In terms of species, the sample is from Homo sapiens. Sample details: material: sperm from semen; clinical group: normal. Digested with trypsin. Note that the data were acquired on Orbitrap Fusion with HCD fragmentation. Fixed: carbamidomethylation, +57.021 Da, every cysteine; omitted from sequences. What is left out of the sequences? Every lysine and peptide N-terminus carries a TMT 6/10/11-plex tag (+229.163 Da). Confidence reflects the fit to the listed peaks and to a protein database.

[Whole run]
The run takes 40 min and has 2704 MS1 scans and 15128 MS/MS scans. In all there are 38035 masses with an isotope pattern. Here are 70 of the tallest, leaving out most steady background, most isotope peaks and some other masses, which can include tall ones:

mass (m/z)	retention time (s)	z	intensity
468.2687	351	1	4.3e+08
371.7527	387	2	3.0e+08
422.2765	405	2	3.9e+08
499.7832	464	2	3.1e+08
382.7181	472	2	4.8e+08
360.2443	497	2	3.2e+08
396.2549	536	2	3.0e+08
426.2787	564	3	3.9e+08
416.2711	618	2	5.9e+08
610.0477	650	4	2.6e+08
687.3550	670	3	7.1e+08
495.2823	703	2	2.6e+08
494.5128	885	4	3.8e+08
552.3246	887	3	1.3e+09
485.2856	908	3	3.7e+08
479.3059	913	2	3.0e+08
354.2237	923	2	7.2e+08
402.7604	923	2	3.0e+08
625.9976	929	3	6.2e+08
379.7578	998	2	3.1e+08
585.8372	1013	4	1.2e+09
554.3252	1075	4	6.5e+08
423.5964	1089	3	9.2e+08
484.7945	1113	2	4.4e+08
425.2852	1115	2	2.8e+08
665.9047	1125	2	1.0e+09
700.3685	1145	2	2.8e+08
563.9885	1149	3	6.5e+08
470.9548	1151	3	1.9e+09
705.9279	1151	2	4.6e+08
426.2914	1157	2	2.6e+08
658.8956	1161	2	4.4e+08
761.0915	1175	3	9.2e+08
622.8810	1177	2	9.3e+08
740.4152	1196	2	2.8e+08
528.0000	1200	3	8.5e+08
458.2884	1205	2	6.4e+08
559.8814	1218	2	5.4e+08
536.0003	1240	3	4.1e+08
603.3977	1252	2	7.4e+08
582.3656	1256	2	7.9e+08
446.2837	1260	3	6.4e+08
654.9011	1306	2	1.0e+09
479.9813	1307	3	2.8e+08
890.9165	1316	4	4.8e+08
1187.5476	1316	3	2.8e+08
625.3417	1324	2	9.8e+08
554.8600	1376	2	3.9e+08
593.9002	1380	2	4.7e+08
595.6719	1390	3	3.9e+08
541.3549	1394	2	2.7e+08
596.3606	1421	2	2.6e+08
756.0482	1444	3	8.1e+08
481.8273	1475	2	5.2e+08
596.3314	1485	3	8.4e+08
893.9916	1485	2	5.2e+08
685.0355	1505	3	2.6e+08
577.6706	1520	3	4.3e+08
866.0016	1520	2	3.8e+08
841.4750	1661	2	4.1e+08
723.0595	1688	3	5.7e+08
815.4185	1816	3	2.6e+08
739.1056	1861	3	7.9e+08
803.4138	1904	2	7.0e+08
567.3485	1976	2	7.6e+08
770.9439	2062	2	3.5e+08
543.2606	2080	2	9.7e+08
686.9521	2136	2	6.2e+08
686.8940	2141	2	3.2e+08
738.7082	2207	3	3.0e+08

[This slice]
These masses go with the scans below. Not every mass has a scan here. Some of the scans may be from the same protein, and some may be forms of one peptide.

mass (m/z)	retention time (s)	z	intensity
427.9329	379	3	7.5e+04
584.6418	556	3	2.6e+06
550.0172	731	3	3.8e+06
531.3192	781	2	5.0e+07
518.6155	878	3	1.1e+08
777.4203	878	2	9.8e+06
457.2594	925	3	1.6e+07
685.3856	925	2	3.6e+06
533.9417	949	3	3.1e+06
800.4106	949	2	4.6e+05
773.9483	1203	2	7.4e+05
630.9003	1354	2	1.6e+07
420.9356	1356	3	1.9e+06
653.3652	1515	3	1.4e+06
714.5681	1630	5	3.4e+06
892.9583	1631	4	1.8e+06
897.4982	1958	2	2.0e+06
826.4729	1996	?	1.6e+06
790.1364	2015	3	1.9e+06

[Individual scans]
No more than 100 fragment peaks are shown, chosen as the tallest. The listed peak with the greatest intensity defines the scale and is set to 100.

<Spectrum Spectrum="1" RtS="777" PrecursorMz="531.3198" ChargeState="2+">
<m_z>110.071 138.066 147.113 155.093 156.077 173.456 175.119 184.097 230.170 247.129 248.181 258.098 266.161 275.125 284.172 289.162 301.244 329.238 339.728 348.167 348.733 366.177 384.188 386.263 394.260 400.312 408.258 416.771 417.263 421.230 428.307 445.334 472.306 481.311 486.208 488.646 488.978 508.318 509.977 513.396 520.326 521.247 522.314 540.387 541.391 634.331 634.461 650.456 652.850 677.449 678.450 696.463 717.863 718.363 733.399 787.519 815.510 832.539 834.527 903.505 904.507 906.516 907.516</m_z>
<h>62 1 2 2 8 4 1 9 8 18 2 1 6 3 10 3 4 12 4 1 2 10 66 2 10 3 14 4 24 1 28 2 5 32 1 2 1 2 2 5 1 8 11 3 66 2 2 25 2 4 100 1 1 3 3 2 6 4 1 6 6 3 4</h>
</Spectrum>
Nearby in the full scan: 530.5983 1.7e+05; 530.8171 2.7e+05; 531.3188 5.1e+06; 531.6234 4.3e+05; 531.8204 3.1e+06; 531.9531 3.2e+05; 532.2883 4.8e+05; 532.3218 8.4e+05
Possible identities: no confident match

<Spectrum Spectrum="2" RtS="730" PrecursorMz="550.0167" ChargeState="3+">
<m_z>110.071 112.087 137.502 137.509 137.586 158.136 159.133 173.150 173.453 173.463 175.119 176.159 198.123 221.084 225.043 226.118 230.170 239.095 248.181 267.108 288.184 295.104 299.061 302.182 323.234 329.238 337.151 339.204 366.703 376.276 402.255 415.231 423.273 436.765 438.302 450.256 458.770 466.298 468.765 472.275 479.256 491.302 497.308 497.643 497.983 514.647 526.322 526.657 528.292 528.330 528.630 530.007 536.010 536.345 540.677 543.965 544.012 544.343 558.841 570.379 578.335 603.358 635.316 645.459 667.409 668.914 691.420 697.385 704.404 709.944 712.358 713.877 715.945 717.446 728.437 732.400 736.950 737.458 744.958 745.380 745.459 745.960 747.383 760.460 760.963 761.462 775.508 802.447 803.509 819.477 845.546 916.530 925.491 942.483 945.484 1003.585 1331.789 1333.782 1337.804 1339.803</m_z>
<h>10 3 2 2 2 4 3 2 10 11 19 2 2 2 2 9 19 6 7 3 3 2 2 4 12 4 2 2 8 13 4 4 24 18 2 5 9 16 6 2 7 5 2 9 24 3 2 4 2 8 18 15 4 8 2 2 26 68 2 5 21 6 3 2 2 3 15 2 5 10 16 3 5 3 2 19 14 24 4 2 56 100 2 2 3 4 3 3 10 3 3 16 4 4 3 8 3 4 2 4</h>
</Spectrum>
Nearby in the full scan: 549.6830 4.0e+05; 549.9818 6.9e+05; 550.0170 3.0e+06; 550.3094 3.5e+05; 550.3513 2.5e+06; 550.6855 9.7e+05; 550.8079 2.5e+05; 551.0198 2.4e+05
Possible identities:
#1 SKEAEIKR (prob. 75%)
#2 something unlisted (prob. 25%)
Explained peaks:
112.087	immonium R-NH3
175.119	y1
230.170	whole tag
323.234	y3++
402.255	b3++
423.273	y5++
544.012	p-H2O+++
544.343	p-NH3+++
558.841	b6++
645.459	y3
737.458	b7++
775.508	a3
803.509	b3
845.546	y5
1003.585	b5
Probably co-isolated: VHHEPQLSDK (3+), giving y1 376.276, b2 466.298, y2 491.302, y3 578.335, b3 603.358, y4 691.420, b4 732.400, y5 819.477, y6 916.530

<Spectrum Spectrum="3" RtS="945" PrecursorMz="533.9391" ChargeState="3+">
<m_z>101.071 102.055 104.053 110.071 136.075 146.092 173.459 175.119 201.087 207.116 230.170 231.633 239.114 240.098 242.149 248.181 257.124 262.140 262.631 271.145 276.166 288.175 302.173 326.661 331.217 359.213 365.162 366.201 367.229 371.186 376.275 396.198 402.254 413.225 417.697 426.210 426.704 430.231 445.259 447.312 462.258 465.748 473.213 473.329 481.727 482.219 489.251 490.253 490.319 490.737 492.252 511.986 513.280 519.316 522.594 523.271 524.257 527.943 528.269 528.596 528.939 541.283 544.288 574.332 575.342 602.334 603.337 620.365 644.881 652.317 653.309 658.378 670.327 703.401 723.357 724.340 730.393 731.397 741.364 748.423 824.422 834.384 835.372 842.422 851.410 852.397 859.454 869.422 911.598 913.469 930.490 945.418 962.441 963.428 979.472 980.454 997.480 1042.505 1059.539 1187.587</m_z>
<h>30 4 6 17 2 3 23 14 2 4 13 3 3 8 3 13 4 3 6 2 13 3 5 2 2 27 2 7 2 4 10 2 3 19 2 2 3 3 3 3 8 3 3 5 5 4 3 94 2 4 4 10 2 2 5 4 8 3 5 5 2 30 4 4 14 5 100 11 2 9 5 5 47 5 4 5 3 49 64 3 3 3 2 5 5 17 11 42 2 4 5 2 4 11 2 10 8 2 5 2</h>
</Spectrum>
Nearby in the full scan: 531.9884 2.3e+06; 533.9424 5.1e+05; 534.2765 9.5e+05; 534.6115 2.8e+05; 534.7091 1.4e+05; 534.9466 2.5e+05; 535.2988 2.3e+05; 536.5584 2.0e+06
Possible identities:
#1 EMIQQAEQHTR (prob. 90%)
Explained peaks:
101.071	immonium Q
102.055	immonium E
104.053	immonium M
110.071	immonium H
175.119	y1
201.087	int(AE)
207.116	y3++
230.170	whole tag
239.114	int(HT)
242.149	int(IQ)
257.124	int(QQ)
262.140	y4-H2O++
262.631	y4-NH3++
271.145	y4++
276.166	y2
326.661	y5-H2O++
331.217	a1
359.213	b1
371.186	y6++
396.198	y3-NH3
413.225	y3
426.210	y7-H2O++
426.704	y7-NH3++
462.258	a2
490.253	b2
523.271	y4-H2O
524.257	y4-NH3
527.943	p-H2O+++
528.269	p-NH3+++
541.283	y4
575.342	a3
603.337	b3
652.317	y5-H2O
670.327	y5
703.401	a4
723.357	y6-H2O
724.340	y6-NH3
731.397	b4
741.364	y6
842.422	b5-NH3
851.410	y7-H2O
852.397	y7-NH3
859.454	b5
869.422	y7
913.469	b6-NH3
930.490	b6
979.472	y8-H2O
980.454	y8-NH3
997.480	y8
1042.505	b7-NH3
1059.539	b7
1187.587	b8

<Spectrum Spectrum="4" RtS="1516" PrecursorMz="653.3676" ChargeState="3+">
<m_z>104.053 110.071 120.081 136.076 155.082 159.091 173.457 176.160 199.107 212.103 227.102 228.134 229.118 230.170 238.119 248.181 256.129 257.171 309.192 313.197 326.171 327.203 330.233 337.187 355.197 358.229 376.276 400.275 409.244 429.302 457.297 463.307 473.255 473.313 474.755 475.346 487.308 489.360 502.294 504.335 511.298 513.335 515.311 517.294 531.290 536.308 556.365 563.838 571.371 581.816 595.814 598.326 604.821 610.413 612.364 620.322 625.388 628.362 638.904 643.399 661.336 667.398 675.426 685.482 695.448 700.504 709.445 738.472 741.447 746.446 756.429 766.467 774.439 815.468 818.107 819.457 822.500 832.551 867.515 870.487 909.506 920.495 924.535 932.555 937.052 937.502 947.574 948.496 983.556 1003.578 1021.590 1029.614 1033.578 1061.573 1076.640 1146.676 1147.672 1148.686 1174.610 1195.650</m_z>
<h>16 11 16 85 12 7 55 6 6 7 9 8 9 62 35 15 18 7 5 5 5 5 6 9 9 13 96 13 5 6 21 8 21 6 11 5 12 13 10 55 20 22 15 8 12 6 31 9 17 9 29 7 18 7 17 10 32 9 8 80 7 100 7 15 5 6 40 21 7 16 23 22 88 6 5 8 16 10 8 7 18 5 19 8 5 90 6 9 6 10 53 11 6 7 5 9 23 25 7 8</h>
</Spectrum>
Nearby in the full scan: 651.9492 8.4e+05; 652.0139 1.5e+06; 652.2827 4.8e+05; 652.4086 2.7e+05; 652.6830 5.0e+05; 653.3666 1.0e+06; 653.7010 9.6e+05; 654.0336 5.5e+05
Possible identities:
#1 GAVVSMYPGTVYQK (prob. 99%)
Explained peaks:
104.053	immonium M
136.076	immonium Y
155.082	int(PG)
230.170	whole tag
238.119	int(PGT-H2O)
256.129	int(PGT)
330.233	a2
355.197	int(PGTV)
358.229	b2
376.276	y1
429.302	a3
457.297	b3
487.308	y2-NH3
502.294	y7-H2O++
504.335	y2
511.298	y7++
556.365	b4
625.388	b5-H2O
643.399	b5
667.398	y3
746.446	a6
756.429	b6-H2O
766.467	y4
774.439	b6
867.515	y5
909.506	a7
924.535	y6
937.502	b7
1003.578	y7-H2O
1021.590	y7
1174.610	b10-H2O

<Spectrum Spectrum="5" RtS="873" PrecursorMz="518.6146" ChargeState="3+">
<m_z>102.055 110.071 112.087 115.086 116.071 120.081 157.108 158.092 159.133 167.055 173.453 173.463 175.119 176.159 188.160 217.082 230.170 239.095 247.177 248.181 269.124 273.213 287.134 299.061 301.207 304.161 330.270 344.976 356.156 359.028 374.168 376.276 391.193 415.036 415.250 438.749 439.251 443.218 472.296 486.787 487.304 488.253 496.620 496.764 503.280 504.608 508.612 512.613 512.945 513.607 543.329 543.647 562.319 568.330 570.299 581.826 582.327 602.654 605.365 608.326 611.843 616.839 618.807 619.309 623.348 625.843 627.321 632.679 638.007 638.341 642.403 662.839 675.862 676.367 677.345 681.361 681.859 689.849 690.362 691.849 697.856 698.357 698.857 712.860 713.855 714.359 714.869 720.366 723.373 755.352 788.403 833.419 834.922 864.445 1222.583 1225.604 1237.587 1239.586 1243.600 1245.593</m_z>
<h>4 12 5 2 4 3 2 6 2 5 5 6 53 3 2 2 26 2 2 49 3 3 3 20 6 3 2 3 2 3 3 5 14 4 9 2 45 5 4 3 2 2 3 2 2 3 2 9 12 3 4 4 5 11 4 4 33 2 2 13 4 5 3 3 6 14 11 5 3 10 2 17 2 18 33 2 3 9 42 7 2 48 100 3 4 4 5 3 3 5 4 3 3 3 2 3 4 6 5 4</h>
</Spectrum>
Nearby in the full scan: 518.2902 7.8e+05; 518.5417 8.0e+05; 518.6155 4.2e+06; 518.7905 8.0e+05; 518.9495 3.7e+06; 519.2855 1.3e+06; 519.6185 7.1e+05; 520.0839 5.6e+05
Possible identities:
#1 ANFDKESER (prob. 99%)
Explained peaks:
102.055	immonium E
112.087	immonium R-NH3
120.081	immonium F
157.108	y1-H2O
158.092	y1-NH3
175.119	y1
230.170	whole tag
273.213	a1
287.134	y2-NH3
301.207	b1
304.161	y2
374.168	y3-NH3
391.193	y3
415.250	b2
439.251	y5++
488.253	y6-NH3++
496.764	y6++
512.613	p-H2O+++
512.945	p-NH3+++
562.319	b3
570.299	y7++
582.327	b6++
616.839	b7-H2O++
618.807	y8-NH3++
619.309	y8-NH3++ M+1
625.843	b7++
627.321	y8++
677.345	b4
681.361	b8-H2O++
681.859	b8-H2O++ M+1
690.362	b8++

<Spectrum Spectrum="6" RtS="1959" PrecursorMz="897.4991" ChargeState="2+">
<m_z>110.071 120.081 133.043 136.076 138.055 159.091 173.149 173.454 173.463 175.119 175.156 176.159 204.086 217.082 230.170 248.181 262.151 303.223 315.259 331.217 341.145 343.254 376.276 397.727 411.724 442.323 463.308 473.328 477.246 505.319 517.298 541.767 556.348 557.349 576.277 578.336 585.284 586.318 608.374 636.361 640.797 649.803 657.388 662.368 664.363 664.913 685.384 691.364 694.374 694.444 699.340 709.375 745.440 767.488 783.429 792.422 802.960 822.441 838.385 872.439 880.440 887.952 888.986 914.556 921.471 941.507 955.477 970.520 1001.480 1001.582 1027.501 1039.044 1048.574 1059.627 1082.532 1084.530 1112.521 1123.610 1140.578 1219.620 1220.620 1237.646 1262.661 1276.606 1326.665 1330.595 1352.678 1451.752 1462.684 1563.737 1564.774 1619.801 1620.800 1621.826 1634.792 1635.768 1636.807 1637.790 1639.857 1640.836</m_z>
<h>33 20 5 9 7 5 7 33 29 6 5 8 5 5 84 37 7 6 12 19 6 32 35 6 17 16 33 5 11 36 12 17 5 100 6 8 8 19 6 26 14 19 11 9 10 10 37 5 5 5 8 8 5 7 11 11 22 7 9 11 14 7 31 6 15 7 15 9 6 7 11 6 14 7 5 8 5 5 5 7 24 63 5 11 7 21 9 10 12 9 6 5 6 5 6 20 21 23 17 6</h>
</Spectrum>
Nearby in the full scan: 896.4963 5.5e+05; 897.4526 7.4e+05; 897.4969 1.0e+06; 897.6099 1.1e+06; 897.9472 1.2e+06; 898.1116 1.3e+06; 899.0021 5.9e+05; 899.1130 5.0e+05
Possible identities:
#1 LVDPLFSMKDGN (prob. 99%)
Explained peaks:
120.081	immonium F
230.170	whole tag
315.259	a1
343.254	b1
442.323	b2
557.349	b3
662.368	y4
691.364	int(SMKD)
745.440	b9++
767.488	b5
802.960	b10++
880.440	y6
888.986	p-NH3++
914.556	b6
1001.582	b7
1027.501	y7
1220.620	y9-NH3
1237.646	y9
1352.678	y10
1451.752	y11

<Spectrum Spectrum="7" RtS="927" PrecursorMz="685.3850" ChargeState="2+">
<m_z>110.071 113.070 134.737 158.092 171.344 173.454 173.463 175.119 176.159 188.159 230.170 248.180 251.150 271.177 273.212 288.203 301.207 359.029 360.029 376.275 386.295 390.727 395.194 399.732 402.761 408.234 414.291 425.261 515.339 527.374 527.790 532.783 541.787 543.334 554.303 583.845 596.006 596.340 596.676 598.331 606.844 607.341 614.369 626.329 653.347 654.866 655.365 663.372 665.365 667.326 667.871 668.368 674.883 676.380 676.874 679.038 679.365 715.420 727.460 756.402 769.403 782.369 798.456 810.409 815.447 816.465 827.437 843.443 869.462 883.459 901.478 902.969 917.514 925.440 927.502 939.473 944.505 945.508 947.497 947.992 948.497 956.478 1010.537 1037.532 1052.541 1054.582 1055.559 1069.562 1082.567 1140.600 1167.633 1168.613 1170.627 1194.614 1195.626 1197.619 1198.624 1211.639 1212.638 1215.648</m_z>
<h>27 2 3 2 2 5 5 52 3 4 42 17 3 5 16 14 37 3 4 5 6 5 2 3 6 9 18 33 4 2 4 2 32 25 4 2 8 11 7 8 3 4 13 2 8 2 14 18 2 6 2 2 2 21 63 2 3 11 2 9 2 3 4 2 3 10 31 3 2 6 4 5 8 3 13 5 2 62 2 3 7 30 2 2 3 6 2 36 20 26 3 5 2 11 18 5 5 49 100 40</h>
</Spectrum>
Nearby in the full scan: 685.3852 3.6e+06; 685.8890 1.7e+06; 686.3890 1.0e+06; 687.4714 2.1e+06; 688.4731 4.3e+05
Possible identities:
#1 ALEATTEHIR (prob. 99%)
Explained peaks:
110.071	immonium H
158.092	y1-NH3
175.119	y1
230.170	whole tag
251.150	int(HI)
271.177	y2-NH3
273.212	a1
288.203	y2
301.207	b1
386.295	a2
408.234	y3-NH3
414.291	b2
425.261	y3
515.339	a3
532.783	b8-H2O++
541.787	b8++
543.334	b3
554.303	y4
598.331	b9++
614.369	b4
676.380	p-H2O++
676.874	p-NH3++
715.420	b5
756.402	y6
798.456	b6-H2O
810.409	y7-NH3
816.465	b6
827.437	y7
917.514	a7
927.502	b7-H2O
945.508	b7
956.478	y8
1052.541	y9-NH3
1069.562	y9
1082.567	b8

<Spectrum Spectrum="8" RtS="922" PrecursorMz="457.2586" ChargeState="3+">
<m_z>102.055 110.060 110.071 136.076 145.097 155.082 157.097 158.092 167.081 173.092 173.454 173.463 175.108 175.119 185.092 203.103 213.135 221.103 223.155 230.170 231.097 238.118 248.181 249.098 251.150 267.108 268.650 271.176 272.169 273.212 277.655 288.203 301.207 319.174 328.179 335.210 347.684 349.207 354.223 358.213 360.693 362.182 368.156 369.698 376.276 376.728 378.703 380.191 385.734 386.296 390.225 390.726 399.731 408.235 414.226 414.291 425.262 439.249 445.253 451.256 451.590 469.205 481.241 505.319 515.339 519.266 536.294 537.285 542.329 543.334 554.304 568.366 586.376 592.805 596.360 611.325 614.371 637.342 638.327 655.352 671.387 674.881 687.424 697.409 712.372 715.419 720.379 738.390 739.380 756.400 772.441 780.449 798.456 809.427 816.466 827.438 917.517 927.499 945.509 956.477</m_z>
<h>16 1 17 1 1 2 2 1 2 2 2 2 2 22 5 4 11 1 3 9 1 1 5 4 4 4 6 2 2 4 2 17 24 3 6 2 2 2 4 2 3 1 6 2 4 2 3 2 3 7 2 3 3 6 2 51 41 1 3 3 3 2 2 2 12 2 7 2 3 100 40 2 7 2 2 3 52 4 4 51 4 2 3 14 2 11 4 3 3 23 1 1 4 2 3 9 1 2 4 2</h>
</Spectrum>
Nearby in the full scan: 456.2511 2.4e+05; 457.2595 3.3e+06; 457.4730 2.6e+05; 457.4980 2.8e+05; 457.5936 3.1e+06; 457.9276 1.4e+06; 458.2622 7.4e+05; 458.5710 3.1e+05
The same neutral mass as scan 7, at another charge and at about the same time. Shared peaks include scan 7's b7, y1, y2, y3, y4, y6, y7 and y8.
Possible identities:
#1 ALEATTEHIR (prob. 99%)
Explained peaks:
102.055	immonium E
110.071	immonium H
145.097	int(AT-CO)
155.082	int(AT-H2O)
158.092	y1-NH3
173.092	int(AT)
175.108	int(TT-CO)
175.119	y1
185.092	int(TT-H2O)
203.103	int(TT)
213.135	y3++
223.155	int(HI-CO)
230.170	whole tag
231.097	int(TE)
249.098	int(EH-H2O)
251.150	int(HI)
267.108	int(EH)
268.650	y4-H2O++
271.176	y2-NH3
273.212	a1
277.655	y4++
288.203	y2
301.207	b1
319.174	y5-H2O++
328.179	y5++
362.182	int(EHI-H2O)
368.156	int(TEH)
369.698	y6-H2O++
378.703	y6++
380.191	int(EHI)
386.296	a2
408.235	y3-NH3
414.226	y7++
414.291	b2
425.262	y3
451.256	p-H2O+++
451.590	p-H2O+++ M+1
469.205	int(TTEH)
481.241	int(TEHI)
515.339	a3
536.294	y4-H2O
543.334	b3
554.304	y4
586.376	a4
596.360	b4-H2O
614.371	b4
637.342	y5-H2O
638.327	y5-NH3
655.352	y5
687.424	a5
697.409	b5-H2O
715.419	b5
738.390	y6-H2O
756.400	y6
798.456	b6-H2O
809.427	y7-H2O
816.466	b6
827.438	y7
917.517	a7
927.499	b7-H2O
945.509	b7
956.477	y8

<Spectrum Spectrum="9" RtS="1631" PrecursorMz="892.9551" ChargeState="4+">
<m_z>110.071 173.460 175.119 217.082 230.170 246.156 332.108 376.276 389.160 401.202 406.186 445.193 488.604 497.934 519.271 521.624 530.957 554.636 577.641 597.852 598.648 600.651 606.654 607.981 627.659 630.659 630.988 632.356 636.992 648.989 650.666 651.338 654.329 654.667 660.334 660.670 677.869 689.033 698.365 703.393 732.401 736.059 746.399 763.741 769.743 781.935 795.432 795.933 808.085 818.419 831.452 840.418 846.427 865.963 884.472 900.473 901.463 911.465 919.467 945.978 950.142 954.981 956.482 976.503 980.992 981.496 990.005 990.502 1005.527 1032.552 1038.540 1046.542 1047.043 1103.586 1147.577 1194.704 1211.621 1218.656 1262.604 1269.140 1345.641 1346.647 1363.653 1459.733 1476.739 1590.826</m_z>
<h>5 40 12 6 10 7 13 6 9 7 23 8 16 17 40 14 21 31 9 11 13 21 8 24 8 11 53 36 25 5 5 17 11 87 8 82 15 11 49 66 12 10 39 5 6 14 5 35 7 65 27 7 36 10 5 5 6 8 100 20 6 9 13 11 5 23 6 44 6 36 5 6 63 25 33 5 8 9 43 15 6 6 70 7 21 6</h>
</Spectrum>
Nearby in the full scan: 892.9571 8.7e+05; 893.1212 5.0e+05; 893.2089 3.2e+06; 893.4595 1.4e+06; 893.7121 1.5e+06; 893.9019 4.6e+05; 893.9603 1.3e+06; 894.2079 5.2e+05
Possible identities:
#1 LKENNHCHVACSALITDDLTDAIICAR (prob. 99%)
Explained peaks:
110.071	immonium H
175.119	y1
217.082	int(TD)
230.170	whole tag
246.156	y2
332.108	int(TDD)
389.160	y3-NH3
401.202	y7-NH3++
406.186	y3
445.193	int(ITDD)
497.934	b8+++
519.271	y4
530.957	b9+++
554.636	b10+++
597.852	b6++
607.981	b11+++
632.356	y5
636.992	b12+++
660.670	b13+++
677.869	b7++
698.365	b14+++
703.393	y6
736.059	b15+++
746.399	b8++
769.743	b16+++
795.933	b9++
808.085	b17+++
818.419	y7
831.452	b10++
846.427	b18+++
901.463	y8-H2O
911.465	b11++
919.467	y8
945.978	b12-H2O++
954.981	b12++
981.496	b13-H2O++
990.502	b13++
1032.552	y9
1047.043	b14++
1103.586	b15++
1147.577	y10
1194.704	b6
1211.621	b17++
1262.604	y11
1269.140	b18++
1345.641	y12-H2O
1346.647	y12-H2O M+1
1363.653	y12
1476.739	y13

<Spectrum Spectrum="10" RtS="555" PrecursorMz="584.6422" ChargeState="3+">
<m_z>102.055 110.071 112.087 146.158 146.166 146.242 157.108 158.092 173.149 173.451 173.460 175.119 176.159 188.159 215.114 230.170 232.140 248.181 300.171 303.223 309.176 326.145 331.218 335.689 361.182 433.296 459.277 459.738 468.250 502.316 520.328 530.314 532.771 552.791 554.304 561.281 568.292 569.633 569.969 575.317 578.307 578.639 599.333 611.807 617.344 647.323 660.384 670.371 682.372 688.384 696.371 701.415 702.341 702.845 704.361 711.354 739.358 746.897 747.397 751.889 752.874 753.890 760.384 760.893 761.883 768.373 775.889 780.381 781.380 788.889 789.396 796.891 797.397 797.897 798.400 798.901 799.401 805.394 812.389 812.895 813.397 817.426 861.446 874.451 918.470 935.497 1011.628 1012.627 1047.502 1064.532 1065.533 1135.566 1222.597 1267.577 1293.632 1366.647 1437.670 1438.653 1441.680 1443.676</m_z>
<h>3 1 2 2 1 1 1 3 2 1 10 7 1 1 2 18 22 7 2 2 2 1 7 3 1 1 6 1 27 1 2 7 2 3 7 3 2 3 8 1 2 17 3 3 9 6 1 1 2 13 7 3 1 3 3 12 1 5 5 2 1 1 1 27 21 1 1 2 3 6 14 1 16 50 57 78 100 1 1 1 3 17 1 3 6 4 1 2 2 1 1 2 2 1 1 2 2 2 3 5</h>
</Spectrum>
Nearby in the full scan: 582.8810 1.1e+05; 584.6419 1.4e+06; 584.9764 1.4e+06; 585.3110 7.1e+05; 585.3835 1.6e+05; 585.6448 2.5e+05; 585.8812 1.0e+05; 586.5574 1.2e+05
Possible identities:
#1 TQASAEGCKEGR (prob. 99%)
Explained peaks:
102.055	immonium E
112.087	immonium R-NH3
157.108	y1-H2O
158.092	y1-NH3
175.119	y1
215.114	y2-NH3
230.170	whole tag
232.140	y2
303.223	a1
331.218	b1
361.182	y3
459.277	b2
459.738	y6-NH3++
468.250	y6++
502.316	a3
530.314	b3
532.771	y7++
568.292	y8++
575.317	int(GCK)
578.639	p-H2O+++
599.333	b4-H2O
611.807	y9++
617.344	b4
647.323	y10++
660.384	a5
670.371	b5-H2O
688.384	b5
696.371	b9++
701.415	y4-NH3
702.341	y11-H2O++
702.845	y11-NH3++
704.361	int(EGCK)
711.354	y11++
751.889	b10-H2O++
760.893	b10++
789.396	b11++
817.426	b6
861.446	y5-NH3
874.451	b7
918.470	y6-NH3
935.497	y6
1047.502	y7-NH3
1064.532	y7
1065.533	y7 M+1
1135.566	y8
1222.597	y9
1293.632	y10

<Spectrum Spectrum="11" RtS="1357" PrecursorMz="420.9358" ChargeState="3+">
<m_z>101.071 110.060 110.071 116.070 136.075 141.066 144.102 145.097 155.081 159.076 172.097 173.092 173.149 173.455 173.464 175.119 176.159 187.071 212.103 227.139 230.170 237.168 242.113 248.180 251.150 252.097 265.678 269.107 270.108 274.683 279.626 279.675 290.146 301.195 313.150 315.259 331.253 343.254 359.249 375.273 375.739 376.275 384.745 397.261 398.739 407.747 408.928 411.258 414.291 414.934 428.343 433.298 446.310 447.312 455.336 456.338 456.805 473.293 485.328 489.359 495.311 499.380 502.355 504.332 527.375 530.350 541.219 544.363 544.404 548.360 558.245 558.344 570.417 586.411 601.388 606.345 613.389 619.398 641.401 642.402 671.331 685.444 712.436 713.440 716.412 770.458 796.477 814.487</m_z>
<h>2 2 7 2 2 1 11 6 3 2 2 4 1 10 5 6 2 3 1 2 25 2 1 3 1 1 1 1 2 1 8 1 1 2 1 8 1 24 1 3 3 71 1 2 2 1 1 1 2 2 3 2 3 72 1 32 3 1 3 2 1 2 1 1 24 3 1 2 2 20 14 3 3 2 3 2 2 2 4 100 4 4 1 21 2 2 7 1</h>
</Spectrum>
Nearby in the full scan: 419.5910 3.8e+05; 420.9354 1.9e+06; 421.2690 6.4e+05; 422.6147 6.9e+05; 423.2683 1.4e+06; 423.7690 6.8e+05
Possible identities:
#1 ILADATAK (prob. 99%)
Explained peaks:
145.097	int(AT-CO)
155.081	int(AT-H2O)
159.076	int(AD-CO)
173.092	int(AT)
187.071	int(AD)
230.170	whole tag
265.678	y3-H2O++
274.683	y3++
301.195	y4-H2O++
315.259	a1
343.254	b1
359.249	y1-NH3
376.275	y1
414.934	p-H2O+++
428.343	a2
447.312	y2
456.338	b2
499.380	a3
527.375	b3
530.350	y3-H2O
548.360	y3
601.388	y4-H2O
619.398	y4
642.402	b4
685.444	a5
713.440	b5
716.412	y5-H2O
796.477	b6-H2O
814.487	b6

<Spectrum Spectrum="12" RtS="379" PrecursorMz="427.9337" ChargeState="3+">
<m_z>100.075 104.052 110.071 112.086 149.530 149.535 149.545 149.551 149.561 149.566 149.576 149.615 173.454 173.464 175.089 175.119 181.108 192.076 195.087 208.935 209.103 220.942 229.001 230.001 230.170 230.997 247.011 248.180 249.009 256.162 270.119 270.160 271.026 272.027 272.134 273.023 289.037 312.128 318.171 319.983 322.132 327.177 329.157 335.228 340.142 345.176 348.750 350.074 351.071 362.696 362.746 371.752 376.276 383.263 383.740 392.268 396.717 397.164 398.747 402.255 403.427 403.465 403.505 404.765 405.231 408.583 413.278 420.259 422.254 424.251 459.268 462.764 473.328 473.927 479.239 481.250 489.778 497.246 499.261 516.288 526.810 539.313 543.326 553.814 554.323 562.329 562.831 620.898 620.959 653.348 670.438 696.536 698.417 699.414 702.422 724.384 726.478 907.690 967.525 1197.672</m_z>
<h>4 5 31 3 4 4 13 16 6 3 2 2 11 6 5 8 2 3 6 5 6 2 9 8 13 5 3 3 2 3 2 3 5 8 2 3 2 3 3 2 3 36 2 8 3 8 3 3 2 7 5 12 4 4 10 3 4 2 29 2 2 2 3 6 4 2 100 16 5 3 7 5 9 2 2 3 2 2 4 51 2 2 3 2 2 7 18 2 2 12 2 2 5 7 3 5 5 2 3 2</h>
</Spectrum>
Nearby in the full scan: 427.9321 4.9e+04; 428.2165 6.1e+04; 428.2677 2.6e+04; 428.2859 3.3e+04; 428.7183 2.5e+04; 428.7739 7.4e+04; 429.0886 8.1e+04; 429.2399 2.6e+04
Possible identities:
#1 ATHNRPK (prob. 90%)
Explained peaks:
110.071	immonium H
112.086	immonium R-NH3
230.170	whole tag
270.160	b3++
376.276	y1
396.717	b5-NH3++
402.255	b2
405.231	b5++
422.254	p-NH3+++
473.328	y2
539.313	b3

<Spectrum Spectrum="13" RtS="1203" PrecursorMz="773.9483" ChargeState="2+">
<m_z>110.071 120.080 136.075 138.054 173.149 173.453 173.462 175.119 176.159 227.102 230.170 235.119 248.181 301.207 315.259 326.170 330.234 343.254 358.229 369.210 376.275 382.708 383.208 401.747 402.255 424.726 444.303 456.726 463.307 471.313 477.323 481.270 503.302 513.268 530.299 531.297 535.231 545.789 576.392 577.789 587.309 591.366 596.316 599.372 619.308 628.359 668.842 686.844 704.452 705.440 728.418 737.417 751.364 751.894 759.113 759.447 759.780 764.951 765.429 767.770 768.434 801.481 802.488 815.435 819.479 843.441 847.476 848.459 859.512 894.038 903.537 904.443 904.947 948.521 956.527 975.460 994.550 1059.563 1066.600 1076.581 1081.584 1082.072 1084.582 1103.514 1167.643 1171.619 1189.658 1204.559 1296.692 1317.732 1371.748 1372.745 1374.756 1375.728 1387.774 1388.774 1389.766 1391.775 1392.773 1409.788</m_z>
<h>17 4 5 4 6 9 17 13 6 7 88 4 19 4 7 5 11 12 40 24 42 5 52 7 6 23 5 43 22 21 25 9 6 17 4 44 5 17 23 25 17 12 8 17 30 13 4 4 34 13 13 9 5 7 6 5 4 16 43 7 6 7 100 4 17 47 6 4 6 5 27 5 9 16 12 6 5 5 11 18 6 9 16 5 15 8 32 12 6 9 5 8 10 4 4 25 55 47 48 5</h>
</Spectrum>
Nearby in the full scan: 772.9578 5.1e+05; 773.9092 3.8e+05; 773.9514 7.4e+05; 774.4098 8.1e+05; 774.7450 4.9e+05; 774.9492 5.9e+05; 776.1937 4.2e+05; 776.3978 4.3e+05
Possible identities:
#1 QLQEDLQSK (prob. 99%)
Explained peaks:
230.170	whole tag
330.234	a1
358.229	b1
376.275	y1
463.307	y2
471.313	b2
591.366	y3
599.372	b3
704.452	y4
728.418	b4
765.429	p-NH3++
819.479	y5
843.441	b5
948.521	y6
956.527	b6
1059.563	y7-NH3
1076.581	y7
1084.582	b7
1171.619	b8
1189.658	y8

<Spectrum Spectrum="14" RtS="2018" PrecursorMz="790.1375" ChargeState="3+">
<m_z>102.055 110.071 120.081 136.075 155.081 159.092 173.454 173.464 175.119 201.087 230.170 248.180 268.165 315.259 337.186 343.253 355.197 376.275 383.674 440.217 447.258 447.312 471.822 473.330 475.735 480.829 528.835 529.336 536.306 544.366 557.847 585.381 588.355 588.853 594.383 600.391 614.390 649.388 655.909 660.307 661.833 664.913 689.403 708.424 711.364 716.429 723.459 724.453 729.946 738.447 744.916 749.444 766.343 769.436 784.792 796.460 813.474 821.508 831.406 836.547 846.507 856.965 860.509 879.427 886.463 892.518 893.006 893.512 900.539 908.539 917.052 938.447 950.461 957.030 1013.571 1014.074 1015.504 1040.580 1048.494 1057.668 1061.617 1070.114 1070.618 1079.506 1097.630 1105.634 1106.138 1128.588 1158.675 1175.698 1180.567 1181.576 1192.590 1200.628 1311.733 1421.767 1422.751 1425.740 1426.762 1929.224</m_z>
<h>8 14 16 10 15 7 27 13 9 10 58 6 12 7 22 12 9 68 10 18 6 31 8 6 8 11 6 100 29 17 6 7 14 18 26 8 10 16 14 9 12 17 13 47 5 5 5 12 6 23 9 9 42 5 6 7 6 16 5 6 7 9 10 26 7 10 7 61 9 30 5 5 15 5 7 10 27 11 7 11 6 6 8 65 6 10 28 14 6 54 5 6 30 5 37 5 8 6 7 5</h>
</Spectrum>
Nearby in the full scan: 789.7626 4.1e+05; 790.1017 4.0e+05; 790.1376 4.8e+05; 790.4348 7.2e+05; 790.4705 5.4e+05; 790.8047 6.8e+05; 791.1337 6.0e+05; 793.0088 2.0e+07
Possible identities:
#1 LLEKN(deam)GLTFPFICK (prob. 99%)
Explained peaks:
102.055	immonium E
120.081	immonium F
230.170	whole tag
315.259	a1
343.253	b1
376.275	y1
447.258	y5++
471.822	b4++
529.336	b5++
536.306	y2
557.847	b6++
585.381	b3
600.391	int(LEK)
614.390	b7++
649.388	y3
655.909	b8-H2O++
664.913	b8++
738.447	b9++
796.460	y4
860.509	b11++
892.518	y11++
893.512	y5
908.539	b12-NH3++
917.052	b12++
957.030	y12++
1013.571	y13++
1014.074	y13++ M+1
1040.580	y6
1057.668	b5
1311.733	y9
1426.762	y10

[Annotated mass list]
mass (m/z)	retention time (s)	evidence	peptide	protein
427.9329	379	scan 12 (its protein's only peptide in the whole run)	ATHNRPK	IFIT5 (rests on one peptide)
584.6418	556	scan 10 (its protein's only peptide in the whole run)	TQASAEGCKEGR	GARIN4 (rests on one peptide)
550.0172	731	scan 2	SKEAEIKR (uncertain)	AP2A2 (or a close relative), if the peptide is right
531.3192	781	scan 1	no label	-
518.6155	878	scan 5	ANFDKESER	KPNB1
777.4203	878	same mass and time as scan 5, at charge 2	ANFDKESER	KPNB1
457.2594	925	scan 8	ALEATTEHIR	TLN1
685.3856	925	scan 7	ALEATTEHIR	TLN1
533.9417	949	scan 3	EMIQQAEQHTR	CCDC27
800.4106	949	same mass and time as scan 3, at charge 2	EMIQQAEQHTR	CCDC27
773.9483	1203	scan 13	QLQEDLQSK	CCDC27
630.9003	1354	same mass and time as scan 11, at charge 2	ILADATAK	TLN1
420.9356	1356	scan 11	ILADATAK	TLN1
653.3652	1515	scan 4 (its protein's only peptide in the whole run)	GAVVSMYPGTVYQK	SETD9 (rests on one peptide)
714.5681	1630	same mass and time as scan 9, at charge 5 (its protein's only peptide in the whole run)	LKENNHCHVACSALITDDLTDAIICAR	LYZL1 (rests on one peptide)
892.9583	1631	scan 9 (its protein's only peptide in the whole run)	LKENNHCHVACSALITDDLTDAIICAR	LYZL1 (rests on one peptide)
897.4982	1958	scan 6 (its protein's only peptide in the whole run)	LVDPLFSMKDGN	GNPDA2 (rests on one peptide)
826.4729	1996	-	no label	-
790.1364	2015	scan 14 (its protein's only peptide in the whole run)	LLEKN(deam)GLTFPFICK	ITPK1 (rests on one peptide)

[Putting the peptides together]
- Scans 3 and 13: 2 peptides of Coiled-coil domain-containing protein 27 (CCDC27, Q2M243). These scans cover residues 552-560 and 562-572 of its 656 residues.
- Scans 7, 8 and 11: 2 peptides of Talin-1 (TLN1, Q9Y490). These scans cover residues 862-869 and 2145-2154 of its 2541 residues.